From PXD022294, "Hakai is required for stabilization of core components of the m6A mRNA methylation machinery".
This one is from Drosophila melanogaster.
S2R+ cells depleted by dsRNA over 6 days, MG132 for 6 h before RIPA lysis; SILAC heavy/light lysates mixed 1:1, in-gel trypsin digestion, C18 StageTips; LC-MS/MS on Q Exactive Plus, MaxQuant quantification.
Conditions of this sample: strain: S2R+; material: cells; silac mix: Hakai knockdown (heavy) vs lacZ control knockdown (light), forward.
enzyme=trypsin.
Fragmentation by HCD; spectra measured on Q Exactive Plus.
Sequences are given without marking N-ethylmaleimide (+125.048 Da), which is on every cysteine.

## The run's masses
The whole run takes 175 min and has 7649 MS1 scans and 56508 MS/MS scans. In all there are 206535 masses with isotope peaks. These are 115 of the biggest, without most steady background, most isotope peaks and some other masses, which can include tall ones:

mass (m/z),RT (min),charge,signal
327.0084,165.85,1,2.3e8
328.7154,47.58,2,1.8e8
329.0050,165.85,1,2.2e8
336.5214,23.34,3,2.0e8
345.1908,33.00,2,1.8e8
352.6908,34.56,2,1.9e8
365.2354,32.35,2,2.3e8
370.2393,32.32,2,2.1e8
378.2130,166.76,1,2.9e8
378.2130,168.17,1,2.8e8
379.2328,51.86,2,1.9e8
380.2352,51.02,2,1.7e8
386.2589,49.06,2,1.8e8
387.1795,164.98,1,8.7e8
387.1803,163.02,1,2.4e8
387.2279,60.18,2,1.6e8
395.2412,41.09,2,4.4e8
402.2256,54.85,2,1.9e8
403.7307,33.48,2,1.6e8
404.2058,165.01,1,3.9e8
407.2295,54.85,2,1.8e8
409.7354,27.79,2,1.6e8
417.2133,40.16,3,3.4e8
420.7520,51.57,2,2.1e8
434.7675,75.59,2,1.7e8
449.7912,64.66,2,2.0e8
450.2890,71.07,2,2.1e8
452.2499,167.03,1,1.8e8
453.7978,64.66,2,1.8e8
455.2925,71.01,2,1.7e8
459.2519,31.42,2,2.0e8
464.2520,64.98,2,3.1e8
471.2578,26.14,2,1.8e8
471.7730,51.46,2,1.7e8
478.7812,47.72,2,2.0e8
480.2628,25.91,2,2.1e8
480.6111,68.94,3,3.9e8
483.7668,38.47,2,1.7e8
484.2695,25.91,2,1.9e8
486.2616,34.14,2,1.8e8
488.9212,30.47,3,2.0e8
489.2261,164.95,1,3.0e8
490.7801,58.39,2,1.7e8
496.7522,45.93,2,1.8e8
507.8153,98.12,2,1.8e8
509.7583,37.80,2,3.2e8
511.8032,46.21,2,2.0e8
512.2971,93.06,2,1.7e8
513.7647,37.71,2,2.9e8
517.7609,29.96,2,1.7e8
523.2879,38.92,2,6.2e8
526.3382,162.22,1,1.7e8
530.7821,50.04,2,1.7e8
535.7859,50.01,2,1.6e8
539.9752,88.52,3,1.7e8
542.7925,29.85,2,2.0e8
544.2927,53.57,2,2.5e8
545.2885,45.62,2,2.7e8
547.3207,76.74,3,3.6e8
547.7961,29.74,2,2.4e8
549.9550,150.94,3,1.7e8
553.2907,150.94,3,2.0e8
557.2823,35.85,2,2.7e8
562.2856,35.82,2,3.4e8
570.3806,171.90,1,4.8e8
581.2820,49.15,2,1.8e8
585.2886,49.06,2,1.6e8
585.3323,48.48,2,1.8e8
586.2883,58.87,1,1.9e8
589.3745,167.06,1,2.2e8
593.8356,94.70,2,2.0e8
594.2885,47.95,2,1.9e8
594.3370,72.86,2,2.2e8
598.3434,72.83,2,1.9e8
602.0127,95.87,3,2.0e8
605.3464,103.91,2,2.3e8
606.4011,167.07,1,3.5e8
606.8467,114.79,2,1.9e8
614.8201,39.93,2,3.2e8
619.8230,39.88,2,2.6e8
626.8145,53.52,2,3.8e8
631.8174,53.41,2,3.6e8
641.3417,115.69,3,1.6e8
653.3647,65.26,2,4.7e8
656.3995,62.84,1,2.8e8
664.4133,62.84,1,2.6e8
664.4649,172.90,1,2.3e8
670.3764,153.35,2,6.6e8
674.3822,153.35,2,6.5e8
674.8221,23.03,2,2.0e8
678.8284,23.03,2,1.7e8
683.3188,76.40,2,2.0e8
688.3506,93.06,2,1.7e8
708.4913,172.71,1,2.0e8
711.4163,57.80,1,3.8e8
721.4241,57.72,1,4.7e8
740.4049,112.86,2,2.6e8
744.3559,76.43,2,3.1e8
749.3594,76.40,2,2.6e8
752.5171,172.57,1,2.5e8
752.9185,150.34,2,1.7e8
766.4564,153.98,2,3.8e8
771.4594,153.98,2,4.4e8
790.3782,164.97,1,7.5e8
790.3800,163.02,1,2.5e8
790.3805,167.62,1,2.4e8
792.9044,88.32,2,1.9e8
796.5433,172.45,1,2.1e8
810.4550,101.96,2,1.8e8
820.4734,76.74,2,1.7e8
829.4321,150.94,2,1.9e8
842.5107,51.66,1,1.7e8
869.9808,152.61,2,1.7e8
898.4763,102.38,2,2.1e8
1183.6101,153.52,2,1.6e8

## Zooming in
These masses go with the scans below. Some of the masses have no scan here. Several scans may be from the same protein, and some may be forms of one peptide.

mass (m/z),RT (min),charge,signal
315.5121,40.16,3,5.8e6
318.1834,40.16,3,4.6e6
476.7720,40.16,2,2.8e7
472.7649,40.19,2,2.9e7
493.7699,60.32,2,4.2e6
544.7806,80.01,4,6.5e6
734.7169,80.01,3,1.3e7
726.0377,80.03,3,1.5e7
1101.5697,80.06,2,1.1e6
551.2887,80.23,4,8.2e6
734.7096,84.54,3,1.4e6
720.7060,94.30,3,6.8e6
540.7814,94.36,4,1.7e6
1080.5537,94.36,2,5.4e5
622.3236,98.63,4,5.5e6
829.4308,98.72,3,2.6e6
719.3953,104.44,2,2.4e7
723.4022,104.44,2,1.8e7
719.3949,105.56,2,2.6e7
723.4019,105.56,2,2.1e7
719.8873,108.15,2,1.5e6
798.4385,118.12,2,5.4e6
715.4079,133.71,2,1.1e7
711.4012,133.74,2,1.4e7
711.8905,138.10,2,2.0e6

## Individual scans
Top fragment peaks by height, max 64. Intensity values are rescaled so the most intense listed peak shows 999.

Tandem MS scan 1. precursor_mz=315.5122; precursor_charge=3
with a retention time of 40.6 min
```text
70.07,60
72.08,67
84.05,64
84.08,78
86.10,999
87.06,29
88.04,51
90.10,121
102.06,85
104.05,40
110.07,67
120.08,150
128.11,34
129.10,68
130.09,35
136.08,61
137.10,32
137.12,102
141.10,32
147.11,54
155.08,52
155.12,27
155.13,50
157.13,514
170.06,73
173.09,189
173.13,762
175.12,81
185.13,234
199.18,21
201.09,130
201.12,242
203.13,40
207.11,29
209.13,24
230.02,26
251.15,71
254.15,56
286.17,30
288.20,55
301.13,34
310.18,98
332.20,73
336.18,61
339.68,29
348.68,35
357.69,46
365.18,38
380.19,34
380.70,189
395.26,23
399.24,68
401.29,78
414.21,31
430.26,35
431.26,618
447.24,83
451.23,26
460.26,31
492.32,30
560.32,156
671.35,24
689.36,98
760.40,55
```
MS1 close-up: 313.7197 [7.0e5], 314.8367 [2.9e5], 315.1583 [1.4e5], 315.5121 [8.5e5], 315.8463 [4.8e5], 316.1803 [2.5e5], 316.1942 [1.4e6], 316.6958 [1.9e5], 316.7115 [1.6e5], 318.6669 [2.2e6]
Marked peaks: y1 +K = 147.11, y2 +Y = 310.18, y3 +H = 447.24, y4 +L = 560.32, y5 +E = 689.36, y6 +A = 760.40, y6^2 = 380.70, b2 +AL = 185.13, y1-H2O = 129.10, y1-NH3 = 130.09, y5-H2O = 671.35, y5-H2O^2 = 336.18, a2 = 157.13, internal ELH = 380.19, internal LHY = 414.21, internal AELH = 451.23, imm(E-H2O) = 84.05, imm(K-NH3) = 84.08, imm(L/I) = 86.10, imm(E) = 102.06, imm(H) = 110.07, imm(Y) = 136.08
What it could be: {"ALAELHYK": "99%"}
Protein: Nuclear autoantigenic sperm protein homolog (Nasp, Q9I7K6)

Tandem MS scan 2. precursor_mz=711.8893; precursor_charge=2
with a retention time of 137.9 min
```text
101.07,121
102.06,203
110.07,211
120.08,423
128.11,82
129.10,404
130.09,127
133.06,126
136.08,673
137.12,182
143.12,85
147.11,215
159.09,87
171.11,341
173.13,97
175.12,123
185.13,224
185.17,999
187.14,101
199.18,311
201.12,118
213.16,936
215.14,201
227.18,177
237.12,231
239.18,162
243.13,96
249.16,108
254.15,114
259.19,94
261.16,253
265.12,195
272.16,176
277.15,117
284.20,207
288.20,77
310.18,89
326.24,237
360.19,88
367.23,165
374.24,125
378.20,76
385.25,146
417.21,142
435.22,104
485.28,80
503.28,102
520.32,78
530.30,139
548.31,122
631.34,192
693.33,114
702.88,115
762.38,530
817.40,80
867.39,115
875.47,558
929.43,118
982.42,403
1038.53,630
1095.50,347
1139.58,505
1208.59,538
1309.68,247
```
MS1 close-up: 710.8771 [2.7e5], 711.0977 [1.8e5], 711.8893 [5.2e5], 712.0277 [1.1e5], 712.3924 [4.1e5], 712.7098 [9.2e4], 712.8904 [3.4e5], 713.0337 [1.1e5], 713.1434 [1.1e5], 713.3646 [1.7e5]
Marked peaks: y1 +K = 147.11, y2 +N = 261.16, y3 +L = 374.24, y4 +Q(deam) = 503.28, y5 +Q = 631.34, y6 +M = 762.38, y7 +L = 875.47, y8 +Y = 1038.53, y9 +T = 1139.58, y11 +GL = 1309.68, b2 +IG = 171.11, b3 +L = 284.20, b4 +T = 385.25, b5 +Y = 548.31, y1-H2O = 129.10, y1-NH3 = 130.09, y4-H2O = 485.28, b4-H2O = 367.23, b5-H2O = 530.30, a2 = 143.12, a5 = 520.32, prec-H2O^2 = 702.88, internal GLT-H2O = 254.15, internal GLT = 272.16, internal LTY-H2O = 360.19, internal LTY = 378.20, internal GLTY = 435.22, imm(Q) = 101.07, imm(Y) = 136.08
What it could be: {"IGLTYLMQQ(deam)LNK": "95%", "IGLTYLMQ(deam)QLNK": "5%"}
Localization is not certain.
Protein: Nuclear autoantigenic sperm protein homolog (Nasp, Q9I7K6)

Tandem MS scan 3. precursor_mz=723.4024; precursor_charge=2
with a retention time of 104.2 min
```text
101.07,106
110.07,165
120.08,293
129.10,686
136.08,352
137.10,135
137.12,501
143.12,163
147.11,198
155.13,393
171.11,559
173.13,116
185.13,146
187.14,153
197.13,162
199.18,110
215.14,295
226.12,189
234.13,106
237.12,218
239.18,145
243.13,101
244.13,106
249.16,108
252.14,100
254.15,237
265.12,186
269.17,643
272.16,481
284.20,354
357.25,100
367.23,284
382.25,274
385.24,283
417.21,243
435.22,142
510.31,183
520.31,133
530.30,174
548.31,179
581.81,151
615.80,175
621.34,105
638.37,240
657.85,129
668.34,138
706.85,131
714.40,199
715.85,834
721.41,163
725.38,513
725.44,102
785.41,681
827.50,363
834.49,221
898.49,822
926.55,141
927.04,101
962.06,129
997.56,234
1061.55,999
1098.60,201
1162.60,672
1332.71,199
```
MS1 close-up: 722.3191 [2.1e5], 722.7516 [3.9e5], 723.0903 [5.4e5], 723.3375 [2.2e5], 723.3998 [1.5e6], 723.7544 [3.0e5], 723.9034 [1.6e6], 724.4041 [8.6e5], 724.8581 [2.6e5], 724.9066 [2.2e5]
Against scan 2, this peptide measures about 23.03 Da heavier. The peaks in common include scan 2's b2, b3, b4 and b5. Moved by the same mass: scan 2's y6 to 785.41, y7 to 898.49, y8 to 1061.55, y9 to 1162.60, y11 to 1332.71.
Marked peaks: y1 +K(+8) = 155.13, y2 +N = 269.17, y3 +L = 382.25, y4 +Q = 510.31, y5 +Q = 638.37, y6 +M(ox) = 785.41, y7 +L = 898.49, y8 +Y = 1061.55, y9 +T = 1162.60, y9^2 = 581.81, y11 +GL = 1332.71, b2 +IG = 171.11, b3 +L = 284.20, b4 +T = 385.24, b5 +Y = 548.31, y1-H2O = 137.12, y2-NH3 = 252.14, y5-NH3 = 621.34, y6-CH4SO = 721.41, y7-CH4SO = 834.49, y8-CH4SO = 997.56, y9-CH4SO = 1098.60, y11-H2O^2 = 657.85, b4-H2O = 367.23, b5-H2O = 530.30, a2 = 143.12, a4 = 357.25, a5 = 520.31, prec-H2O^2 = 714.40, internal LT-CO = 187.14, internal LT-H2O = 197.13, internal LT = 215.14, internal TY-CO = 237.12, internal GLT-H2O = 254.15, internal TY = 265.12, internal GLT = 272.16, internal GLTY = 435.22, imm(Q) = 101.07, imm(Y) = 136.08
What it could be: {"IGLTYLM(ox)QQLNK(+8)": "99%"}
Protein: Nuclear autoantigenic sperm protein homolog (Nasp, Q9I7K6)

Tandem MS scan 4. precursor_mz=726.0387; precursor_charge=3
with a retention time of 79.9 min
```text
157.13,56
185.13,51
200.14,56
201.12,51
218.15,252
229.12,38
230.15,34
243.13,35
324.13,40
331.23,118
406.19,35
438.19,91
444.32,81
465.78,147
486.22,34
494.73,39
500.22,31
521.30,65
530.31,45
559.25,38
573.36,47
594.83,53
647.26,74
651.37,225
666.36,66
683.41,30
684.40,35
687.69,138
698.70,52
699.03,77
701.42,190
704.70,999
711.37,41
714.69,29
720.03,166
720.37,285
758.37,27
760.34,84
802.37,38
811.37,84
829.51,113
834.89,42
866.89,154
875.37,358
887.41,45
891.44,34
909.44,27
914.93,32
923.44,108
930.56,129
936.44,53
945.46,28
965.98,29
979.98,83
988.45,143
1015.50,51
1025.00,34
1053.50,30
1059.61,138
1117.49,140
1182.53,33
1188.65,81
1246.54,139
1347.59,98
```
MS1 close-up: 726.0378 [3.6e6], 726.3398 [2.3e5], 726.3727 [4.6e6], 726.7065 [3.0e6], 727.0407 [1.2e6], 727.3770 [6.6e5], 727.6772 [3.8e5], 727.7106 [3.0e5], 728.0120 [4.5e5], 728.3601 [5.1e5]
Marked peaks: y2 +AK = 218.15, y3 +L = 331.23, y4 +I = 444.32, y5 +E = 573.36, y6 +Q = 701.42, y7 +K = 829.51, y8 +T = 930.56, y8^2 = 465.78, y9 +E = 1059.61, y9^2 = 530.31, y10 +E = 1188.65, y10^2 = 594.83, y11^2 +L = 651.37, y17^3 = 687.69, b4 = 500.22, b5 +M(ox) = 647.26, b5^2 = 324.13, b6 +L = 760.34, b7 +D = 875.37, b7^2 = 438.19, b8 +L = 988.45, b8^2 = 494.73, b9 +E = 1117.49, b9^2 = 559.25, b10 +E = 1246.54, b11 +T = 1347.59, b13^2 +KQ = 802.37, b14^2 +E = 866.89, b15^2 +I = 923.44, b16^2 +L = 979.98, b17^2 +A = 1015.50, y2-H2O = 200.14, y2-NH3 = 201.12, y6-H2O = 683.41, y6-NH3 = 684.40, y9-H2O^2 = 521.30, b7-CH4SO = 811.37, b8-NH3^2 = 486.22, b9-CH4SO = 1053.50, b10-CH4SO = 1182.53, b15-NH3^2 = 914.93, prec-CH4SO^3 = 704.70, prec-H2O^3 = 720.03, prec-NH3^3 = 720.37, internal LA-CO = 157.13, internal LA = 185.13, internal LD = 229.12, internal TK = 230.15, internal LE = 243.13
What it could be: {"DRNNM(ox)LDLEETKQEILAK": "98%"}
Protein: Nuclear autoantigenic sperm protein homolog (Nasp, Q9I7K6)

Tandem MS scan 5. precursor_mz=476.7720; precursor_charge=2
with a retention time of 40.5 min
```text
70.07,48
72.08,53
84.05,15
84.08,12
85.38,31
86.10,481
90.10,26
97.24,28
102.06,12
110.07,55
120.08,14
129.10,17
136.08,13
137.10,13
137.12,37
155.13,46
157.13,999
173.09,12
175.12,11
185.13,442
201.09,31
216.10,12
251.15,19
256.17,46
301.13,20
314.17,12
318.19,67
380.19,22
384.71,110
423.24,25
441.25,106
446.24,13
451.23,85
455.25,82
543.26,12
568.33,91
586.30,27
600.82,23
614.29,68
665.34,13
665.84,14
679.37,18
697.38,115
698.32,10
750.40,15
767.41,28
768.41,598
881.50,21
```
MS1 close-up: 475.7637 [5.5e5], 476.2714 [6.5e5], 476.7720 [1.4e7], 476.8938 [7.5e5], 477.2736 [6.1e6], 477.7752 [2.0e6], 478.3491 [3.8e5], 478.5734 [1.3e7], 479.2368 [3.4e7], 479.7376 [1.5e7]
Against scan 1, the neutral mass is about 8.01 Da heavier. Shared peaks include scan 1's b2. Shifted by that mass: scan 1's y1 to 155.13, y2 to 318.19, y3 to 455.25, y4 to 568.33, y5 to 697.38.
Marked peaks: y1 +K(+8) = 155.13, y2 +Y = 318.19, y3 +H = 455.25, y4 +L = 568.33, y5 +E = 697.38, y6 +A = 768.41, y6^2 = 384.71, y7 +L = 881.50, y7^2 = 441.25, b2 +AL = 185.13, b3 +A = 256.17, y1-H2O = 137.12, y5-H2O = 679.37, y6-H2O = 750.40, a2 = 157.13, internal AE-CO = 173.09, internal AE = 201.09, internal LH = 251.15, internal HY = 301.13, internal LAE = 314.17, internal ELH = 380.19, internal AELH = 451.23, internal ELHY = 543.26, imm(E-H2O) = 84.05, imm(L/I) = 86.10, imm(E) = 102.06, imm(H) = 110.07, imm(Y) = 136.08
What it could be: {"ALAELHYK(+8)": "99%"}
Protein: Nuclear autoantigenic sperm protein homolog (Nasp, Q9I7K6)

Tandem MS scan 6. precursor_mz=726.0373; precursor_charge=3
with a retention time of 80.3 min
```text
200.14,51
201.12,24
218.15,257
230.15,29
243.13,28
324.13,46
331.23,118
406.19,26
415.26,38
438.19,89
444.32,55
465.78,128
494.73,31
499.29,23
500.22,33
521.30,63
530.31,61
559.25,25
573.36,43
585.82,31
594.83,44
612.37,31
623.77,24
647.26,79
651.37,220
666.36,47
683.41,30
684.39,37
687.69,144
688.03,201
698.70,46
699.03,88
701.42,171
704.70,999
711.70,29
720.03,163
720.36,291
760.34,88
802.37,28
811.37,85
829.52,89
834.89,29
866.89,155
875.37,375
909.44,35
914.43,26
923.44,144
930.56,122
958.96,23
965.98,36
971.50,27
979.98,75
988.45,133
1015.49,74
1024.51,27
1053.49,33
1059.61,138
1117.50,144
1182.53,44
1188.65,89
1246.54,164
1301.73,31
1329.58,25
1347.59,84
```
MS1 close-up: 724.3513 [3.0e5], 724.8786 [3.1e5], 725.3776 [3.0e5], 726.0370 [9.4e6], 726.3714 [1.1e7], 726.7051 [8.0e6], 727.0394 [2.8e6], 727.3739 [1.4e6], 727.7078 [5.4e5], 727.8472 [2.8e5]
Same precursor as scan 4 and at about the same time. The peaks in common include scan 4's y8, y8^2, y9, y9^2, y10, y10^2, y11^2 and y17^3.
Marked peaks: y2 +AK = 218.15, y3 +L = 331.23, y4 +I = 444.32, y5 +E = 573.36, y6 +Q = 701.42, y7 +K = 829.52, y7^2 = 415.26, y8 +T = 930.56, y8^2 = 465.78, y9 +E = 1059.61, y9^2 = 530.31, y10 +E = 1188.65, y10^2 = 594.83, y11 +L = 1301.73, y11^2 = 651.37, y17^3 = 687.69, b4 = 500.22, b5 +M(ox) = 647.26, b5^2 = 324.13, b6 +L = 760.34, b7 +D = 875.37, b7^2 = 438.19, b8 +L = 988.45, b8^2 = 494.73, b9 +E = 1117.50, b9^2 = 559.25, b10 +E = 1246.54, b10^2 = 623.77, b11 +T = 1347.59, b13^2 +KQ = 802.37, b14^2 +E = 866.89, b15^2 +I = 923.44, b16^2 +L = 979.98, b17^2 +A = 1015.49, y2-H2O = 200.14, y2-NH3 = 201.12, y6-H2O = 683.41, y6-NH3 = 684.39, y9-H2O^2 = 521.30, y10-H2O^2 = 585.82, b7-CH4SO = 811.37, b9-CH4SO = 1053.49, b10-CH4SO = 1182.53, b11-H2O = 1329.58, b15-H2O^2 = 914.43, prec-CH4SO^3 = 704.70, prec-H2O^3 = 720.03, prec-NH3^3 = 720.36, internal TK = 230.15, internal LE = 243.13, internal KQEI = 499.29, y17^3 M+1 = 688.03
What it could be: {"DRNNM(ox)LDLEETKQEILAK": "99%"}
Protein: Nuclear autoantigenic sperm protein homolog (Nasp, Q9I7K6)

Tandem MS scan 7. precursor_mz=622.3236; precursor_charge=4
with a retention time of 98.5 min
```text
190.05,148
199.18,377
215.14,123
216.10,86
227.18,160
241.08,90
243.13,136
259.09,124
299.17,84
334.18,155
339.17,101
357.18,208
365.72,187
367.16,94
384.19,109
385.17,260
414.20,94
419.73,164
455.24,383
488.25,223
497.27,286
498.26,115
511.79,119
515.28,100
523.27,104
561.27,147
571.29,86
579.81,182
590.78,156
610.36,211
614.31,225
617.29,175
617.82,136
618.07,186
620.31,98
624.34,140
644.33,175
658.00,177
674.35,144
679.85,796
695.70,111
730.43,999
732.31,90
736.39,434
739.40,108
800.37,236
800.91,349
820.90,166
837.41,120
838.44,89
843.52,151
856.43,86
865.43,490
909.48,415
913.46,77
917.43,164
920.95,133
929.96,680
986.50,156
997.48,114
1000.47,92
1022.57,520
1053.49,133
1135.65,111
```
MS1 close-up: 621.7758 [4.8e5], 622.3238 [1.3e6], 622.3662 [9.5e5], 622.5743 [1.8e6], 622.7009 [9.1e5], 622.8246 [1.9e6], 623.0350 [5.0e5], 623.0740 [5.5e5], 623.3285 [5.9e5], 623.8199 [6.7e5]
Marked peaks: y4 = 488.25, y5 +E = 617.29, y6 +D = 732.31, y8 +GK = 917.43, y9^2 +K = 523.27, y10^2 +I = 579.81, y11^2 +E = 644.33, y12^2 +A = 679.85, y13^2 +I = 736.39, y14^2 +E = 800.91, y15^2 +E = 865.43, y16^2 +E = 929.96, y16^3 = 620.31, y17^2 +I = 986.50, y17^3 = 658.00, y18^3 +L = 695.70, b2 +QS = 216.10, b5 +SVL = 515.28, y15-H2O^2 = 856.43, y16-H2O^2 = 920.95, b4-H2O = 384.19, b4-NH3 = 385.17, b5-H2O = 497.27, b5-NH3 = 498.26, b6-H2O = 610.36, b7-H2O = 739.40, b9-H2O = 997.48, prec-H2O^4 = 617.82, prec-NH3^4 = 618.07, internal LI-CO = 199.18, internal IE-CO = 215.14, internal LI = 227.18, internal EE-H2O = 241.08, internal IE = 243.13, internal EE = 259.09
What it could be: {"QSSVLIEEEIAEIKGKDEPSER": "99%"}
Protein: Nuclear autoantigenic sperm protein homolog (Nasp, Q9I7K6)

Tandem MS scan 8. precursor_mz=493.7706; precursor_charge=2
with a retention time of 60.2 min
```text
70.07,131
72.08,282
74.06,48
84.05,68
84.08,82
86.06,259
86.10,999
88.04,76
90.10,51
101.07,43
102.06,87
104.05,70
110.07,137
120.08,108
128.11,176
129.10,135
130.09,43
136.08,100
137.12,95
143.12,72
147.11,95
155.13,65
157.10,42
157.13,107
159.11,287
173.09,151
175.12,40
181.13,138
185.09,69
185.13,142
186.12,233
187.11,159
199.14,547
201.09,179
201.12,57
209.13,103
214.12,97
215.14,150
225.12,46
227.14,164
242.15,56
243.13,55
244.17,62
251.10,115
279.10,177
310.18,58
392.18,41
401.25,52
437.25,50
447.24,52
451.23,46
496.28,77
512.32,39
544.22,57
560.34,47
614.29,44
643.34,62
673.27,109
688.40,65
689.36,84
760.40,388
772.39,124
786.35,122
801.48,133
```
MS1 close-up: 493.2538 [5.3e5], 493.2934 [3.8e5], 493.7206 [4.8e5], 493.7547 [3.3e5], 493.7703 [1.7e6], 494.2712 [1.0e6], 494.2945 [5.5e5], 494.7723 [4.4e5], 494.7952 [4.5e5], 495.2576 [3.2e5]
Against scan 1, the neutral mass is about 42.01 Da heavier. The peaks in common include scan 1's y1, y2, y3, y5 and y6. Shifted by that mass: that scan's b2 to 227.14.
Marked peaks: y1 +K = 147.11, y2 +Y = 310.18, y3 +H = 447.24, y5 +EL = 689.36, y6 +A = 760.40, y7^2 +L = 437.25, b2 +(ac)-AL = 227.14, y1-H2O = 129.10, y1-NH3 = 130.09, b2-H2O = 209.13, a1 = 86.06, a2 = 199.14, internal AELH = 451.23, imm(E-H2O) = 84.05, imm(K-NH3) = 84.08, imm(L/I) = 86.10, imm(E) = 102.06, imm(H) = 110.07, imm(Y) = 136.08
What it could be: {"(ac)-ALAELHYK": "80%"}
Protein: Nuclear autoantigenic sperm protein homolog (Nasp, Q9I7K6), if the peptide is right

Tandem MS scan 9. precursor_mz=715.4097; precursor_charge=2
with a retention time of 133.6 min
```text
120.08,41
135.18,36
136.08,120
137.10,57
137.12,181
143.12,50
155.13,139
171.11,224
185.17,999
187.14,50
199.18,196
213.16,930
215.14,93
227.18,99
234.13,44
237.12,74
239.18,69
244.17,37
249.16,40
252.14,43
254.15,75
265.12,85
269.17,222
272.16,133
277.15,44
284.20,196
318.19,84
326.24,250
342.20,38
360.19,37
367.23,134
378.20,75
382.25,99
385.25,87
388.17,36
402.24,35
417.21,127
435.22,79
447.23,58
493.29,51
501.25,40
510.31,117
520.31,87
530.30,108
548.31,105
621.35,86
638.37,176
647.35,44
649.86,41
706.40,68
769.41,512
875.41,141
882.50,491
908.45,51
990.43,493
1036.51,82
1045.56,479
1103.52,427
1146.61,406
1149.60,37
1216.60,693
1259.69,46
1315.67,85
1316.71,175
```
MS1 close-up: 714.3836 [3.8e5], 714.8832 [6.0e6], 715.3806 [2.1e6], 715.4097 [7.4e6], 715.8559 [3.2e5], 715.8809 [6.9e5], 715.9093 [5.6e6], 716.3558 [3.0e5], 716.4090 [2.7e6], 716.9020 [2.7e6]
Compared with scan 3, this peptide measures about 15.99 Da lighter. Shared peaks include scan 3's b3, b4, b5, y1, y2, y3, y4 and y5. Shifted by that mass: that scan's y6 to 769.41, y7 to 882.50, y8 to 1045.56, y9 to 1146.61, y11 to 1316.71.
Marked peaks: y1 +K(+8) = 155.13, y2 +N = 269.17, y3 +L = 382.25, y4 +Q = 510.31, y5 +Q = 638.37, y6 +M = 769.41, y7 +L = 882.50, y8 +Y = 1045.56, y9 +T = 1146.61, y10 +L = 1259.69, y11 +G = 1316.71, b2 +IG = 171.11, b3 +L = 284.20, b4 +T = 385.25, b5 +Y = 548.31, y1-H2O = 137.12, y2-NH3 = 252.14, y4-NH3 = 493.29, y5-NH3 = 621.35, y11-H2O^2 = 649.86, b4-H2O = 367.23, b5-H2O = 530.30, a2 = 143.12, a5 = 520.31, prec-H2O^2 = 706.40, internal GLT-H2O = 254.15, internal GLT = 272.16, internal LTY-H2O = 360.19, internal LTY = 378.20, internal MQQ = 388.17, internal GLTY = 435.22, internal LMQQ = 501.25, imm(Y) = 136.08
What it could be: {"IGLTYLMQQLNK(+8)": "90%"}
Protein: Nuclear autoantigenic sperm protein homolog (Nasp, Q9I7K6)

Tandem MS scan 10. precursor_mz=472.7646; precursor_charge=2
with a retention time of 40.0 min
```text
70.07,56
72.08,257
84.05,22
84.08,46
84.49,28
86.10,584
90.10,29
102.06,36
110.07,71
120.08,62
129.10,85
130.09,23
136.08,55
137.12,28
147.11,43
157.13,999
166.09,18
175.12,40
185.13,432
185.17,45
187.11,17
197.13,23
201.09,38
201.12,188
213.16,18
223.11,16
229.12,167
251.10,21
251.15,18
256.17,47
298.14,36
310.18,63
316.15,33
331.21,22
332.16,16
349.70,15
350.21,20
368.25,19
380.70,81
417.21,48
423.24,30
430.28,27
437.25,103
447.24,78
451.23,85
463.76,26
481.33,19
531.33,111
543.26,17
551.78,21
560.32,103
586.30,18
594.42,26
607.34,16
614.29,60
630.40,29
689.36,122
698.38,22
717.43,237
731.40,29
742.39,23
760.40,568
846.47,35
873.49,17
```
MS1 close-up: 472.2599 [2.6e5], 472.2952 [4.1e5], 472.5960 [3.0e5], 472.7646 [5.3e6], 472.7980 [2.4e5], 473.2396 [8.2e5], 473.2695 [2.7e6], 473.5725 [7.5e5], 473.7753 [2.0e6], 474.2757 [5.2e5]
Same neutral mass as scan 1, in a different charge state. Shared peaks include that scan's b2, y1, y2, y3, y4, y5, y6 and y6^2.
Marked peaks: y1 +K = 147.11, y2 +Y = 310.18, y3 +H = 447.24, y4 +L = 560.32, y5 +E = 689.36, y6 +A = 760.40, y6^2 = 380.70, y7 +L = 873.49, y7^2 = 437.25, b2 +AL = 185.13, b3 +A = 256.17, y1-H2O = 129.10, y1-NH3 = 130.09, y6-H2O = 742.39, a2 = 157.13, prec-H2O^2 = 463.76, internal AE = 201.09, internal LH = 251.15, internal AELH = 451.23, imm(E-H2O) = 84.05, imm(K-NH3) = 84.08, imm(L/I) = 86.10, imm(E) = 102.06, imm(H) = 110.07, imm(Y) = 136.08
What it could be: {"ALAELHYK": "99%"}
Protein: Nuclear autoantigenic sperm protein homolog (Nasp, Q9I7K6)

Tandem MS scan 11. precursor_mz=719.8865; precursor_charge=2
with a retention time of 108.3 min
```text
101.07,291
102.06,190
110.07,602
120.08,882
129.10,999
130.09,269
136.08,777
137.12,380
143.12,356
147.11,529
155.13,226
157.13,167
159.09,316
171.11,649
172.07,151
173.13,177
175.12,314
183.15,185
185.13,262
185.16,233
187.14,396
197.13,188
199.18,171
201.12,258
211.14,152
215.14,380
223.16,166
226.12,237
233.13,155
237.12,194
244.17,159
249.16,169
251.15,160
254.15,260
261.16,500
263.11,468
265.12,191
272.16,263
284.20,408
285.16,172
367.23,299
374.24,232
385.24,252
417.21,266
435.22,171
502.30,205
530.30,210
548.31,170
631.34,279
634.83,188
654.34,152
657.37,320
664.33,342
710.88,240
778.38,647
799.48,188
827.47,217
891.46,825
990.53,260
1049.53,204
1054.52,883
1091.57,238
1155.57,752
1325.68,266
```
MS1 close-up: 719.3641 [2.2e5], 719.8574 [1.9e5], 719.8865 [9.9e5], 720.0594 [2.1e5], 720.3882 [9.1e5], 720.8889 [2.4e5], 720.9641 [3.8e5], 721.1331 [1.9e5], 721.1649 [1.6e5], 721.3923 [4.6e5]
Against scan 2, the neutral mass is about 15.99 Da heavier. Recurring here: that scan's b2, b3, b4, b5, y1, y2, y3 and y5. Moved by the same mass: that scan's y6 to 778.38, y7 to 891.46, y8 to 1054.52, y9 to 1155.57, y11 to 1325.68.
Marked peaks: y1 +K = 147.11, y2 +N = 261.16, y3 +L = 374.24, y4 +Q = 502.30, y5 +Q(deam) = 631.34, y6 +M(ox) = 778.38, y7 +L = 891.46, y8 +Y = 1054.52, y9 +T = 1155.57, y10^2 +L = 634.83, y11 +G = 1325.68, b2 +IG = 171.11, b3 +L = 284.20, b4 +T = 385.24, b5 +Y = 548.31, y1-H2O = 129.10, y1-NH3 = 130.09, y7-CH4SO = 827.47, y8-CH4SO = 990.53, y9-CH4SO = 1091.57, y11-H2O^2 = 654.34, b4-H2O = 367.23, b5-H2O = 530.30, a2 = 143.12, prec-H2O^2 = 710.88, internal LT-CO = 187.14, internal LT-H2O = 197.13, internal LT = 215.14, internal TY-CO = 237.12, internal GLT-H2O = 254.15, internal TY = 265.12, internal GLT = 272.16, internal GLTY = 435.22, imm(Q) = 101.07, imm(Y) = 136.08
What it could be: {"IGLTYLM(ox)Q(deam)QLNK": "95%", "IGLTYLM(ox)QQ(deam)LNK": "5%"}
Localization is not certain.
Protein: Nuclear autoantigenic sperm protein homolog (Nasp, Q9I7K6)

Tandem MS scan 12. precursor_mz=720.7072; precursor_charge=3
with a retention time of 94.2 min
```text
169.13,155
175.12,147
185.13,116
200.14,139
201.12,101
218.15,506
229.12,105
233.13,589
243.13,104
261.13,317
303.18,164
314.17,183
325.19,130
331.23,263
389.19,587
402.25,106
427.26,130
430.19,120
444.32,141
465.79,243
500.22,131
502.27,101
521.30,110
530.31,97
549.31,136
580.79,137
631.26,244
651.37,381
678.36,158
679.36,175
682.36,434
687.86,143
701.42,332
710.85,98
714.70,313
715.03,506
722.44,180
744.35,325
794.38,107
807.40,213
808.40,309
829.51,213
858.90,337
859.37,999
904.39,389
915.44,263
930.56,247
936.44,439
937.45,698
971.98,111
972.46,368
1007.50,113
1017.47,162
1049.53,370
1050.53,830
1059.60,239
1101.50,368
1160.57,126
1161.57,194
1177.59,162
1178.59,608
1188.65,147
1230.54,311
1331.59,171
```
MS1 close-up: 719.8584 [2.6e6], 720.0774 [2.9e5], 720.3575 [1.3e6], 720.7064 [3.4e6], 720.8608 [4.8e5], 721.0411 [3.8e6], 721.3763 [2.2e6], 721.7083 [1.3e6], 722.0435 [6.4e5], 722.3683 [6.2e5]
Relative to scan 6, this peptide measures about 15.99 Da lighter. Recurring here: scan 6's y6, y7, y8, y8^2, y9, y9^2, y10 and y11^2. Shifted by that mass, divided by the ion's charge: that scan's b5 to 631.26, b6 to 744.35, b7 to 859.37, b7^2 to 430.19, b8 to 972.46.
Marked peaks: y2 +AK = 218.15, y3 +L = 331.23, y4 +I = 444.32, y6 +QE = 701.42, y7 +K = 829.51, y8 +T = 930.56, y8^2 = 465.79, y9 +E = 1059.60, y9^2 = 530.31, y10 +E = 1188.65, y11^2 +L = 651.37, y17^3 = 682.36, b4 = 500.22, b5 +M = 631.26, b6 +L = 744.35, b7 +D = 859.37, b7^2 = 430.19, b8 +L = 972.46, b9 +E = 1101.50, b10 +E = 1230.54, b11 +T = 1331.59, b13^2 +KQ = 794.38, b14^2 +E = 858.90, b15^2 +I = 915.44, b16^2 +L = 971.98, b17^2 +A = 1007.50, y2-H2O = 200.14, y2-NH3 = 201.12, y9-H2O^2 = 521.30, prec-H2O^3 = 714.70, prec-NH3^3 = 715.03, internal LA = 185.13, internal LD = 229.12, internal LE = 243.13, internal EILA = 427.26
What it could be: {"DRNNMLDLEETKQEILAK": "99%"}
Protein: Nuclear autoantigenic sperm protein homolog (Nasp, Q9I7K6)
Probable co-eluting peptide: M(ox)LQIEEEFVQR, charge 2, m/z 719.36; its peaks: y1 = 175.12, b2 = 261.13, y2 = 303.18, b3 = 389.19, y3 = 402.25, b4 = 502.27, y4 = 549.31, y5 = 678.36, y6 = 807.40, y7 = 936.44, y8 = 1049.53, y9 = 1177.59

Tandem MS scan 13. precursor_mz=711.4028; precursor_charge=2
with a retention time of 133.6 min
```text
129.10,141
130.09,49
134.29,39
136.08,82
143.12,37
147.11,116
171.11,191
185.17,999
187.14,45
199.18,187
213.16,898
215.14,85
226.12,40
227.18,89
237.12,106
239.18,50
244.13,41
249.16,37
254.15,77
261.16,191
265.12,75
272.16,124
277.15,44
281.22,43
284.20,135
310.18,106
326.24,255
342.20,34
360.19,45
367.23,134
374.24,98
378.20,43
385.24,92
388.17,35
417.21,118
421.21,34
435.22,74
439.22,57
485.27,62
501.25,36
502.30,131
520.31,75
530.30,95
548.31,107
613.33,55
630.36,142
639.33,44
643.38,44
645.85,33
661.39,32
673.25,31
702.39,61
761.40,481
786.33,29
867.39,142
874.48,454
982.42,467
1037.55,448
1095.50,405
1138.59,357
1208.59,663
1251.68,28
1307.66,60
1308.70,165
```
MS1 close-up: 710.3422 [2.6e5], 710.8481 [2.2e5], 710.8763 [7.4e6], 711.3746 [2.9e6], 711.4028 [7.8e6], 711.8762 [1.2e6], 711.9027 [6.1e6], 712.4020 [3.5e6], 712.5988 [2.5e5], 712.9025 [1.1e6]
Compared with scan 2, the neutral mass is about 0.97 Da lighter. The peaks in common include that scan's b2, b3, b4, b5, y1, y2 and y3. Moved by the same mass: that scan's y4 to 502.30, y5 to 630.36, y6 to 761.40, y7 to 874.48, y8 to 1037.55.
Marked peaks: y1 +K = 147.11, y2 +N = 261.16, y3 +L = 374.24, y4 +Q = 502.30, y5 +Q = 630.36, y6 +M = 761.40, y7 +L = 874.48, y8 +Y = 1037.55, y9 +T = 1138.59, y10 +L = 1251.68, y11 +G = 1308.70, b2 +IG = 171.11, b3 +L = 284.20, b4 +T = 385.24, b5 +Y = 548.31, b6 +L = 661.39, y1-H2O = 129.10, y1-NH3 = 130.09, y2-NH3 = 244.13, y4-NH3 = 485.27, y5-NH3 = 613.33, y11-H2O^2 = 645.85, b4-H2O = 367.23, b5-H2O = 530.30, b6-H2O = 643.38, a2 = 143.12, a5 = 520.31, prec-H2O^2 = 702.39, internal GLT-H2O = 254.15, internal GLT = 272.16, internal LTY-H2O = 360.19, internal LTY = 378.20, internal MQQ = 388.17, internal GLTY = 435.22, internal LMQQ = 501.25, imm(Y) = 136.08
What it could be: {"IGLTYLMQQLNK": "90%"}
Protein: Nuclear autoantigenic sperm protein homolog (Nasp, Q9I7K6)
Probable co-eluting peptide: IVLLDCSLEYK, charge 2, m/z 710.88; its peaks: b2 = 213.16, y2 = 310.18, b3 = 326.24, y3 = 439.22, y5 = 639.33, y6 = 867.39, y7 = 982.42, y8 = 1095.50, y9 = 1208.59, y10 = 1307.66

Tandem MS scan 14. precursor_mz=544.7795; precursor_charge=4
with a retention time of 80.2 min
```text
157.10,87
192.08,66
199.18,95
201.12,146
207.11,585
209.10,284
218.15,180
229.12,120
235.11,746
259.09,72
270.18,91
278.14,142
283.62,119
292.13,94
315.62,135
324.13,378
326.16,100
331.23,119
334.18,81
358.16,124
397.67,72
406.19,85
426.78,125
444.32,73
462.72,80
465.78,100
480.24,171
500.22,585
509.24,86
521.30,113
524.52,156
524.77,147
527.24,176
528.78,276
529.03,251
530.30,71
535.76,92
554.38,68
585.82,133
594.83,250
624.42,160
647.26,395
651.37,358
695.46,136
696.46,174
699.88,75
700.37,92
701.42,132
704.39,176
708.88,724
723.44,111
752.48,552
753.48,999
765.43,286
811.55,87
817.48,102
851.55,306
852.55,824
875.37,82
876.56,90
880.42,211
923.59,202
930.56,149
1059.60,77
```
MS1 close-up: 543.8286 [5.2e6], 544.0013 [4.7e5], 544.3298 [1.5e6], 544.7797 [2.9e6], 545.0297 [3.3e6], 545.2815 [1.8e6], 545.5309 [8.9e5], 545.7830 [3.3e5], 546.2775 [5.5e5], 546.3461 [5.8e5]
Same neutral mass as scan 6, at another charge and at about the same time. The peaks in common include scan 6's y4, y6, y8, y8^2, y9, y9^2, y10^2 and y11^2.
Marked peaks: y2 +AK = 218.15, y3 +L = 331.23, y4 +I = 444.32, y6 +QE = 701.42, y8 +TK = 930.56, y8^2 = 465.78, y9 +E = 1059.60, y9^2 = 530.30, y10^2 +E = 594.83, y11^2 +L = 651.37, y12^2 +D = 708.88, y13^2 +L = 765.43, b4 = 500.22, b5 +M(ox) = 647.26, b5^2 = 324.13, b7 +LD = 875.37, y2-NH3 = 201.12, y9-H2O^2 = 521.30, y10-H2O^2 = 585.82, y12-H2O^2 = 699.88, y12-NH3^2 = 700.37, b5-NH3^2 = 315.62, prec-CH4SO^4 = 528.78, internal DLE = 358.16, prec-CH4SO^4 M+1 = 529.03
What it could be: {"DRNNM(ox)LDLEETKQEILAK": "99%"}
Protein: Nuclear autoantigenic sperm protein homolog (Nasp, Q9I7K6)

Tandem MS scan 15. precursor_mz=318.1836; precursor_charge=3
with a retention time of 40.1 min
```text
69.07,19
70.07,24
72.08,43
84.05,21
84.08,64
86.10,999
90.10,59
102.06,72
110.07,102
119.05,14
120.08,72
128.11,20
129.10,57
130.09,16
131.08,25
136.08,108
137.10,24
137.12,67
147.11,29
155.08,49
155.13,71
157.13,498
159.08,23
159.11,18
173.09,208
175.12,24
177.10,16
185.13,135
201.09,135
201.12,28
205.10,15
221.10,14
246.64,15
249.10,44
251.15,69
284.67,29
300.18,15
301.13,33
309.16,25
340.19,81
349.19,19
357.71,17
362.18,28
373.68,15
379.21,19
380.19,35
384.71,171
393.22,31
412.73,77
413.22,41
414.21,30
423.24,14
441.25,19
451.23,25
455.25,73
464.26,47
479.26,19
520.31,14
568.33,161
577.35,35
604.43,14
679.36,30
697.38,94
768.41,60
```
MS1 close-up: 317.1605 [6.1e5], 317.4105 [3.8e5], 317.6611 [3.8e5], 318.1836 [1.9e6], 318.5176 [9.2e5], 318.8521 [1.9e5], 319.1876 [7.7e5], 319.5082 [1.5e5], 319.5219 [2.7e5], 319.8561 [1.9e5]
The same neutral mass as scan 5, at another charge and at about the same time. Shared peaks include scan 5's b2, y1, y3, y4, y5, y6, y6^2 and y7^2.
Marked peaks: y1 +K(+8) = 155.13, y3 +HY = 455.25, y4 +L = 568.33, y4^2 = 284.67, y5 +E = 697.38, y5^2 = 349.19, y6 +A = 768.41, y6^2 = 384.71, y7^2 +L = 441.25, b2 +AL = 185.13, y1-H2O = 137.12, y2-H2O = 300.18, y5-H2O = 679.36, y5-H2O^2 = 340.19, a2 = 157.13, internal AE-CO = 173.09, internal AE = 201.09, internal LH = 251.15, internal HY = 301.13, internal ELH-H2O = 362.18, internal ELH = 380.19, internal LHY = 414.21, internal AELH = 451.23, imm(E-H2O) = 84.05, imm(L/I) = 86.10, imm(E) = 102.06, imm(H) = 110.07, imm(Y) = 136.08
What it could be: {"ALAELHYK(+8)": "99%"}
Protein: Nuclear autoantigenic sperm protein homolog (Nasp, Q9I7K6)

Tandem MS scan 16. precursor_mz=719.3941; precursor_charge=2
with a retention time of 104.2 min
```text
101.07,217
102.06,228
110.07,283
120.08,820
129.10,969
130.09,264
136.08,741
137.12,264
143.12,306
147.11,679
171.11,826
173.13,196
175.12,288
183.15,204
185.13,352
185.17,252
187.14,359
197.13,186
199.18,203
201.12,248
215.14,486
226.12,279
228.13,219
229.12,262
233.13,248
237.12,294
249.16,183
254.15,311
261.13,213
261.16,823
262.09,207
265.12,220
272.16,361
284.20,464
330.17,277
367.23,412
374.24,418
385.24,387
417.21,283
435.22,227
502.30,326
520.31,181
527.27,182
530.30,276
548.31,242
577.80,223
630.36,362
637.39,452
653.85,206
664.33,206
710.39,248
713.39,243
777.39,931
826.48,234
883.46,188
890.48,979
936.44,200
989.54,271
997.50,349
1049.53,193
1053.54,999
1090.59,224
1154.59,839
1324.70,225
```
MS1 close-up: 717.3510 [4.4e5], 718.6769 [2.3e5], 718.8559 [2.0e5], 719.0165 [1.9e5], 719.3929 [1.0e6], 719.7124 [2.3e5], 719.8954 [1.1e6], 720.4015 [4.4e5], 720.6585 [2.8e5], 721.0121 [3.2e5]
Against scan 11, this peptide measures about 0.98 Da lighter. The peaks in common include that scan's b2, b3, b4, b5, y1, y2, y3 and y4. Shifted by that mass: that scan's y5 to 630.36, y6 to 777.39, y7 to 890.48, y8 to 1053.54, y9 to 1154.59.
Marked peaks: y1 +K = 147.11, y2 +N = 261.16, y3 +L = 374.24, y4 +Q = 502.30, y5 +Q = 630.36, y6 +M(ox) = 777.39, y7 +L = 890.48, y8 +Y = 1053.54, y8^2 = 527.27, y9 +T = 1154.59, y9^2 = 577.80, y11 +GL = 1324.70, b2 +IG = 171.11, b3 +L = 284.20, b4 +T = 385.24, b5 +Y = 548.31, y1-H2O = 129.10, y1-NH3 = 130.09, y6-CH4SO = 713.39, y7-CH4SO = 826.48, y8-CH4SO = 989.54, y9-CH4SO = 1090.59, y11-H2O^2 = 653.85, b4-H2O = 367.23, b5-H2O = 530.30, a2 = 143.12, a5 = 520.31, prec-H2O^2 = 710.39, internal LT-CO = 187.14, internal LT-H2O = 197.13, internal LT = 215.14, internal LN = 228.13, internal LM(ox)-CO = 233.13, internal TY-CO = 237.12, internal GLT-H2O = 254.15, internal LM(ox) = 261.13, internal TY = 265.12, internal GLT = 272.16, internal GLTY = 435.22, imm(Q) = 101.07, imm(Y) = 136.08
What it could be: {"IGLTYLM(ox)QQLNK": "99%"}
Protein: Nuclear autoantigenic sperm protein homolog (Nasp, Q9I7K6)

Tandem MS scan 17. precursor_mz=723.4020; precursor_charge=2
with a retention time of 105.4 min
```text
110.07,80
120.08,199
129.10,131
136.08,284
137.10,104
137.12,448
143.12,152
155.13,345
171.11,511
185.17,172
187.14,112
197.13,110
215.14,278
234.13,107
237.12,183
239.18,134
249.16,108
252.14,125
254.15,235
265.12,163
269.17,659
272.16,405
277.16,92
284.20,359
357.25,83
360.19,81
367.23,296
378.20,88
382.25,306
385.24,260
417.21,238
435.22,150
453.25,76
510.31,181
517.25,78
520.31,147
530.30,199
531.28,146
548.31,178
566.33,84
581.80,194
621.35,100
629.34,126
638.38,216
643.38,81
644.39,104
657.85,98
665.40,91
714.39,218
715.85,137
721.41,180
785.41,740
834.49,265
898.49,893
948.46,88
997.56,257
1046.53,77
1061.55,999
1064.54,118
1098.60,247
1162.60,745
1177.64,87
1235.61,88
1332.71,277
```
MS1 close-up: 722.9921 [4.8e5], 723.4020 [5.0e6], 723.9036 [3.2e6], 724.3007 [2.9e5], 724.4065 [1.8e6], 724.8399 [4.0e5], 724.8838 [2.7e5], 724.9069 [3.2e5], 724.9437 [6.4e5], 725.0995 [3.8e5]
The same precursor as scan 3. Recurring here: that scan's y4, y5, y6, y7, y8, y9, y9^2 and y11.
Marked peaks: y1 +K(+8) = 155.13, y2 +N = 269.17, y3 +L = 382.25, y4 +Q = 510.31, y5 +Q = 638.38, y6 +M(ox) = 785.41, y7 +L = 898.49, y8 +Y = 1061.55, y8^2 = 531.28, y9 +T = 1162.60, y9^2 = 581.80, y11 +GL = 1332.71, b2 +IG = 171.11, b3 +L = 284.20, b4 +T = 385.24, b5 +Y = 548.31, b9 = 1064.54, b10 +L = 1177.64, y1-H2O = 137.12, y2-NH3 = 252.14, y5-NH3 = 621.35, y6-CH4SO = 721.41, y7-CH4SO = 834.49, y8-CH4SO = 997.56, y9-CH4SO = 1098.60, y10-H2O^2 = 629.34, y11-H2O^2 = 657.85, b4-H2O = 367.23, b5-H2O = 530.30, b6-H2O = 643.38, b9-H2O = 1046.53, a2 = 143.12, a4 = 357.25, a5 = 520.31, prec-H2O^2 = 714.39, internal LT-CO = 187.14, internal LT-H2O = 197.13, internal LT = 215.14, internal TY-CO = 237.12, internal YL-CO = 249.16, internal GLT-H2O = 254.15, internal TY = 265.12, internal GLT = 272.16, internal YL = 277.16, internal LTY-H2O = 360.19, internal LTY = 378.20, internal GLTY = 435.22, internal LM(ox)QQ = 517.25, imm(Y) = 136.08
What it could be: {"IGLTYLM(ox)QQLNK(+8)": "99%"}
Protein: Nuclear autoantigenic sperm protein homolog (Nasp, Q9I7K6)

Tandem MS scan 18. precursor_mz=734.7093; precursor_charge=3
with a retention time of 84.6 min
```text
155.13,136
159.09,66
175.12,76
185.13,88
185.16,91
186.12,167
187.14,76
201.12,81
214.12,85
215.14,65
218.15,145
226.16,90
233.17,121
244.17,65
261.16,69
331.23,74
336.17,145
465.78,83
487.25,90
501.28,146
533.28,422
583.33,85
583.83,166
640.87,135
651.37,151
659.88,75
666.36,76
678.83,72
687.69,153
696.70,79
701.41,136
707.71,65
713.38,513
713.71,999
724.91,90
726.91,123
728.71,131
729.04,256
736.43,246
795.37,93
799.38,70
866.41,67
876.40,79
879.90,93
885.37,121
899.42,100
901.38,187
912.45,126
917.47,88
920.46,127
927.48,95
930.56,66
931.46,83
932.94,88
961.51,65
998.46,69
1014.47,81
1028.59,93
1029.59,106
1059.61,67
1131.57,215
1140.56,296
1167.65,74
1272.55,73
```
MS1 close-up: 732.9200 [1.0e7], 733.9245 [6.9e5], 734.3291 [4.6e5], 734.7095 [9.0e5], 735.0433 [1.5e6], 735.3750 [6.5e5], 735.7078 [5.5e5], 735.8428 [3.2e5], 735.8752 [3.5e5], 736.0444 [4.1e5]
Marked peaks: none
What it could be: no peptide assigned

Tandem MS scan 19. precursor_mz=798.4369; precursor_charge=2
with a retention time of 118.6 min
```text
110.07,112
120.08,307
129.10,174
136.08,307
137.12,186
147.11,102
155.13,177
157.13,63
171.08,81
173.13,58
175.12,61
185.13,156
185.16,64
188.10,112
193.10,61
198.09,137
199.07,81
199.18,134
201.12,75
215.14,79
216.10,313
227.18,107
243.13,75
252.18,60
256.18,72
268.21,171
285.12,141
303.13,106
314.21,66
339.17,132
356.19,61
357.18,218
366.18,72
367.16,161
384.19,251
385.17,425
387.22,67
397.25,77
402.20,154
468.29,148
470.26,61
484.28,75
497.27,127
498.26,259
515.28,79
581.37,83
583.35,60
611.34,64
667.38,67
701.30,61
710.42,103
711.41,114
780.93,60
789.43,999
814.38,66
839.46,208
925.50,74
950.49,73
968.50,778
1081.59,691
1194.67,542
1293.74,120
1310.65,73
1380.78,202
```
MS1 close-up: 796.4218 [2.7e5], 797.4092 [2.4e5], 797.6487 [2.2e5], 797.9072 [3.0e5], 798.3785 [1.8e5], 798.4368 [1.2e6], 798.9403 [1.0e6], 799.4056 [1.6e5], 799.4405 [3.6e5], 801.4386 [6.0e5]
Marked peaks: y1 +K(+8) = 155.13, y2 +I = 268.21, y3 +E = 397.25, y4 +A = 468.29, y5 +I = 581.37, y6 +E = 710.42, y7 +E = 839.46, y8 +E = 968.50, y9 +I = 1081.59, y10 +L = 1194.67, y11 +V = 1293.74, y12 +S = 1380.78, b2 +QS = 216.10, b3 +S = 303.13, b4 +V = 402.20, b5 +L = 515.28, y1-H2O = 137.12, y8-H2O = 950.49, b2-H2O = 198.09, b2-NH3 = 199.07, b3-H2O = 285.12, b4-H2O = 384.19, b4-NH3 = 385.17, b5-H2O = 497.27, b5-NH3 = 498.26, b6-NH3 = 611.34, b12-H2O = 1310.65, a2 = 188.10, prec-H2O^2 = 789.43, internal IA-CO = 157.13, internal IA = 185.13, internal LI-CO = 199.18, internal IE-CO = 215.14, internal LI = 227.18, internal IE = 243.13, internal SSVL = 387.22
What it could be: {"QSSVLIEEEIAEIK(+8)": "99%"}
Protein: Nuclear autoantigenic sperm protein homolog (Nasp, Q9I7K6)

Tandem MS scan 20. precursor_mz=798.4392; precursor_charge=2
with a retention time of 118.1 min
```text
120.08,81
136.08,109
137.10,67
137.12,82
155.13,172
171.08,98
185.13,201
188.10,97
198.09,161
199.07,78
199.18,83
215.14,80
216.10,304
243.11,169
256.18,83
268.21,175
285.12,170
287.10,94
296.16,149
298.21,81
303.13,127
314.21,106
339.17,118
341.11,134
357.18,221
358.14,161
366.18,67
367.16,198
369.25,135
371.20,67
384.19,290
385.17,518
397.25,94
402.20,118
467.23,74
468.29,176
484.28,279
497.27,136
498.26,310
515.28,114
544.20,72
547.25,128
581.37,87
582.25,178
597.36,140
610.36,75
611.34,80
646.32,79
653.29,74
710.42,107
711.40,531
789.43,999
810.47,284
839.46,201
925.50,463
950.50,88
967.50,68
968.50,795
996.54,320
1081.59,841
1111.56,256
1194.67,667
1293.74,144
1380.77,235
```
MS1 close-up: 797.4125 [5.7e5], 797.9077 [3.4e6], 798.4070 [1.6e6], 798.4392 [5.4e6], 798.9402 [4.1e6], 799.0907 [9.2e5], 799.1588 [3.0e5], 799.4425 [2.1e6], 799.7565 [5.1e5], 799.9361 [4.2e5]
The same precursor as scan 19 and at about the same time. Shared peaks include that scan's y5, y6, y7, y8, y9, y10, y11 and y12.
Marked peaks: y1 +K(+8) = 155.13, y2 +I = 268.21, y3 +E = 397.25, y4 +A = 468.29, y5 +I = 581.37, y6 +E = 710.42, y7 +E = 839.46, y8 +E = 968.50, y9 +I = 1081.59, y10 +L = 1194.67, y11 +V = 1293.74, y12 +S = 1380.77, b2 +QS = 216.10, b3 +S = 303.13, b4 +V = 402.20, b5 +L = 515.28, y1-H2O = 137.12, y8-H2O = 950.50, b2-H2O = 198.09, b2-NH3 = 199.07, b3-H2O = 285.12, b4-H2O = 384.19, b4-NH3 = 385.17, b5-H2O = 497.27, b5-NH3 = 498.26, b6-H2O = 610.36, b6-NH3 = 611.34, b10-NH3 = 1111.56, a2 = 188.10, prec-H2O^2 = 789.43, internal IA = 185.13
What it could be: {"QSSVLIEEEIAEIK(+8)": "99%"}
Protein: Nuclear autoantigenic sperm protein homolog (Nasp, Q9I7K6)

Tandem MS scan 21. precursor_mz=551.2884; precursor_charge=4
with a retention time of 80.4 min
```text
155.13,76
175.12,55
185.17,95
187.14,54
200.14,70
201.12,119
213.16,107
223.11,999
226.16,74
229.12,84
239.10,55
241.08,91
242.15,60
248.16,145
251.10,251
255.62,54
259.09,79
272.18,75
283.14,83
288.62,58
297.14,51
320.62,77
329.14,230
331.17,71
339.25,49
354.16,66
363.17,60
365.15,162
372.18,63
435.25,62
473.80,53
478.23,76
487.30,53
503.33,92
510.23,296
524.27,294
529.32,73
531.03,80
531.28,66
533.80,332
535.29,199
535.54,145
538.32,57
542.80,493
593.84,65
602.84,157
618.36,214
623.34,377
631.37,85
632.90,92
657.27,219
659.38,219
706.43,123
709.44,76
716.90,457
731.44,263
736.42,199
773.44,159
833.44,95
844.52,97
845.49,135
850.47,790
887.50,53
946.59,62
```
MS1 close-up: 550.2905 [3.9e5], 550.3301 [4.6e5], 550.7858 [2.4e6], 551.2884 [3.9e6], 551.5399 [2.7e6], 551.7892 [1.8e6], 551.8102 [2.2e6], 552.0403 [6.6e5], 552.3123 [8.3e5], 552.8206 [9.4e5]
Marked peaks: y1 +K(+8) = 155.13, y2 +A = 226.16, y3 +L = 339.25, y6 +QEI = 709.44, y8 +TK(+8) = 946.59, y8^2 = 473.80, y9^2 +E = 538.32, y10^2 +E = 602.84, y11^2 +L = 659.38, y12^2 +D = 716.90, y13^2 +L = 773.44, b4 = 510.23, b4^2 = 255.62, b5 +M(ox) = 657.27, b5^2 = 329.14, y9-H2O^2 = 529.32, y10-H2O^2 = 593.84, b5-NH3^2 = 320.62, prec-CH4SO^4 = 535.29, internal LEE-H2O = 354.16, internal LEE = 372.18, prec-CH4SO^4 M+1 = 535.54
What it could be: {"DR(+10)NNM(ox)LDLEETK(+8)QEILAK(+8)": "99%"}
Protein: Nuclear autoantigenic sperm protein homolog (Nasp, Q9I7K6)

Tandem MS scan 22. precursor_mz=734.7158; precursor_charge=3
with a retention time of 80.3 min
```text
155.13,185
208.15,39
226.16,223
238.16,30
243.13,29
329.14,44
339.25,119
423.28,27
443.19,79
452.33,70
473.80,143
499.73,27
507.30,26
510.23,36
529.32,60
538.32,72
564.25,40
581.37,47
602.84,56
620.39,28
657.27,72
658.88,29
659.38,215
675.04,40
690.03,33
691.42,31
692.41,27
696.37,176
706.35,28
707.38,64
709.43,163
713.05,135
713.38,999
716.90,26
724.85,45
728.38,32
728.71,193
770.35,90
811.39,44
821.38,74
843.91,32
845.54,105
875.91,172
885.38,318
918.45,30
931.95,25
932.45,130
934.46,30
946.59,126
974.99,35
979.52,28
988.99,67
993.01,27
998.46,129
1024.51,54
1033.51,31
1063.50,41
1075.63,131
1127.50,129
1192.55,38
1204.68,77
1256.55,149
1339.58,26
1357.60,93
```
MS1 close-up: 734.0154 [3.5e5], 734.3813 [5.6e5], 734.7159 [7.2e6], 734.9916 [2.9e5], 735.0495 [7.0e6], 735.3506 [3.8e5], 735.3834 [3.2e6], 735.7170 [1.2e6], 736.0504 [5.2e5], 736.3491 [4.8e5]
The same neutral mass as scan 21, in a different charge state and at about the same time. Recurring here: scan 21's y3, y6, y8, y8^2, y9^2, y10^2, y11^2 and y12^2.
Marked peaks: y1 +K(+8) = 155.13, y2 +A = 226.16, y3 +L = 339.25, y4 +I = 452.33, y5 +E = 581.37, y6 +Q = 709.43, y7 +K(+8) = 845.54, y7^2 = 423.28, y8 +T = 946.59, y8^2 = 473.80, y9 +E = 1075.63, y9^2 = 538.32, y10 +E = 1204.68, y10^2 = 602.84, y11^2 +L = 659.38, y12^2 +D = 716.90, y17^3 = 696.37, b4 = 510.23, b5 +M(ox) = 657.27, b5^2 = 329.14, b6 +L = 770.35, b7 +D = 885.38, b7^2 = 443.19, b8 +L = 998.46, b8^2 = 499.73, b9 +E = 1127.50, b9^2 = 564.25, b10 +E = 1256.55, b11 +T = 1357.60, b13^2 +K(+8)Q = 811.39, b14^2 +E = 875.91, b15^2 +I = 932.45, b16^2 +L = 988.99, b17^2 +A = 1024.51, y2-H2O = 208.15, y6-H2O = 691.42, y6-NH3 = 692.41, y9-H2O^2 = 529.32, b6-CH4SO = 706.35, b7-CH4SO = 821.38, b8-CH4SO = 934.46, b9-CH4SO = 1063.50, b10-CH4SO = 1192.55, b11-H2O = 1339.58, prec-CH4SO^3 = 713.38, prec-H2O^3 = 728.71, internal TK(+8) = 238.16, internal LE = 243.13, internal K(+8)QEI = 507.30
What it could be: {"DR(+10)NNM(ox)LDLEETK(+8)QEILAK(+8)": "98%"}
Protein: Nuclear autoantigenic sperm protein homolog (Nasp, Q9I7K6)

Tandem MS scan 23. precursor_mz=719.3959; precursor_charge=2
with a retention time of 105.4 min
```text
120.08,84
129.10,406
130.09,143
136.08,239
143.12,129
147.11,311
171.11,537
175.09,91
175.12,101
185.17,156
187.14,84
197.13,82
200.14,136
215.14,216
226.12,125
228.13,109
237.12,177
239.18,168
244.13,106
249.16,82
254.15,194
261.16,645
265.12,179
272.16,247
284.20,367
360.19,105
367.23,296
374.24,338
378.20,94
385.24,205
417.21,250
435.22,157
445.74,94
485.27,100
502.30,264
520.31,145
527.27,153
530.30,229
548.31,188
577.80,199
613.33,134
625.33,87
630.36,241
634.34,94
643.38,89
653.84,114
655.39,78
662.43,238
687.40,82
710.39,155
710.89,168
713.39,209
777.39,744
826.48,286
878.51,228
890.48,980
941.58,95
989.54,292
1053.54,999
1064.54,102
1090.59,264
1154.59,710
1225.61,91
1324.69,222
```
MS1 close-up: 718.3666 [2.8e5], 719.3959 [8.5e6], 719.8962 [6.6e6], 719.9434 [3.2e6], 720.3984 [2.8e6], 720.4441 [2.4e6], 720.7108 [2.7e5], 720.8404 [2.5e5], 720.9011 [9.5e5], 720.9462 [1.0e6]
The same precursor as scan 16. The peaks in common include that scan's y5, y6, y7, y8, y8^2, y9, y9^2 and y11.
Marked peaks: y1 +K = 147.11, y2 +N = 261.16, y3 +L = 374.24, y4 +Q = 502.30, y5 +Q = 630.36, y6 +M(ox) = 777.39, y7 +L = 890.48, y7^2 = 445.74, y8 +Y = 1053.54, y8^2 = 527.27, y9 +T = 1154.59, y9^2 = 577.80, y10^2 +L = 634.34, y11 +G = 1324.69, b2 +IG = 171.11, b3 +L = 284.20, b4 +T = 385.24, b5 +Y = 548.31, b9 = 1064.54, y1-H2O = 129.10, y1-NH3 = 130.09, y2-NH3 = 244.13, y4-NH3 = 485.27, y5-NH3 = 613.33, y6-CH4SO = 713.39, y7-CH4SO = 826.48, y8-CH4SO = 989.54, y9-CH4SO = 1090.59, y10-H2O^2 = 625.33, y11-H2O^2 = 653.84, b4-H2O = 367.23, b5-H2O = 530.30, b6-H2O = 643.38, a2 = 143.12, a5 = 520.31, prec-CH4SO^2 = 687.40, prec-H2O^2 = 710.39, internal LT-CO = 187.14, internal LT-H2O = 197.13, internal LN-CO = 200.14, internal LT = 215.14, internal LN = 228.13, internal TY-CO = 237.12, internal GLT-H2O = 254.15, internal TY = 265.12, internal GLT = 272.16, internal LTY-H2O = 360.19, internal LTY = 378.20, internal GLTY = 435.22, imm(Y) = 136.08, prec-H2O^2 M+1 = 710.89
What it could be: {"IGLTYLM(ox)QQLNK": "99%"}
Protein: Nuclear autoantigenic sperm protein homolog (Nasp, Q9I7K6)

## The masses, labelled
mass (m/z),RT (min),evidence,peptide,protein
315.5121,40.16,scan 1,ALAELHYK,Nasp
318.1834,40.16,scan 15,ALAELHYK(+8),Nasp
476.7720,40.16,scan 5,ALAELHYK(+8),Nasp
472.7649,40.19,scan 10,ALAELHYK,Nasp
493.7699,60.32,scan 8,(ac)-ALAELHYK (uncertain),"Nasp, if the peptide is right"
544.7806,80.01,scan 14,DRNNM(ox)LDLEETKQEILAK,Nasp
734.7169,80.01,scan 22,DR(+10)NNM(ox)LDLEETK(+8)QEILAK(+8),Nasp
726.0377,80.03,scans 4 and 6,DRNNM(ox)LDLEETKQEILAK,Nasp
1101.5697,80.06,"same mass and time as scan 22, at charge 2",DR(+10)NNM(ox)LDLEETK(+8)QEILAK(+8),Nasp
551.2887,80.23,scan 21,DR(+10)NNM(ox)LDLEETK(+8)QEILAK(+8),Nasp
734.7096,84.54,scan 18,unassigned,-
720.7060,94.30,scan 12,DRNNMLDLEETKQEILAK,Nasp
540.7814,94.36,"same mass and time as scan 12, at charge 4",DRNNMLDLEETKQEILAK,Nasp
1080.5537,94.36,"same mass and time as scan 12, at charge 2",DRNNMLDLEETKQEILAK,Nasp
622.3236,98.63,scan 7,QSSVLIEEEIAEIKGKDEPSER,Nasp
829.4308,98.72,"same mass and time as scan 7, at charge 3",QSSVLIEEEIAEIKGKDEPSER,Nasp
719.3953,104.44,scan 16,IGLTYLM(ox)QQLNK,Nasp
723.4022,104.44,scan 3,IGLTYLM(ox)QQLNK(+8),Nasp
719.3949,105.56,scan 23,IGLTYLM(ox)QQLNK,Nasp
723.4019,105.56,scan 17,IGLTYLM(ox)QQLNK(+8),Nasp
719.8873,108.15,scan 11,IGLTYLM(ox)Q(deam)QLNK (site uncertain),Nasp
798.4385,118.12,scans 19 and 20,QSSVLIEEEIAEIK(+8),Nasp
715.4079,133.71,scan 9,IGLTYLMQQLNK(+8),Nasp
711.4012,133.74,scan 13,IGLTYLMQQLNK,Nasp
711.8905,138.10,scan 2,IGLTYLMQQ(deam)LNK (site uncertain),Nasp

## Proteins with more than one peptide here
- Scans 1, 2, 3, 4, 5, 6, 7, 9, 10, 11, 12, 13, 14, 15, 16, 17, 19, 20, 21, 22 and 23: 5 peptides of Nuclear autoantigenic sperm protein homolog (Nasp, Q9I7K6). These scans cover residues 324-343 and 351-390 of its 492 residues. Scan 8 may belong here too.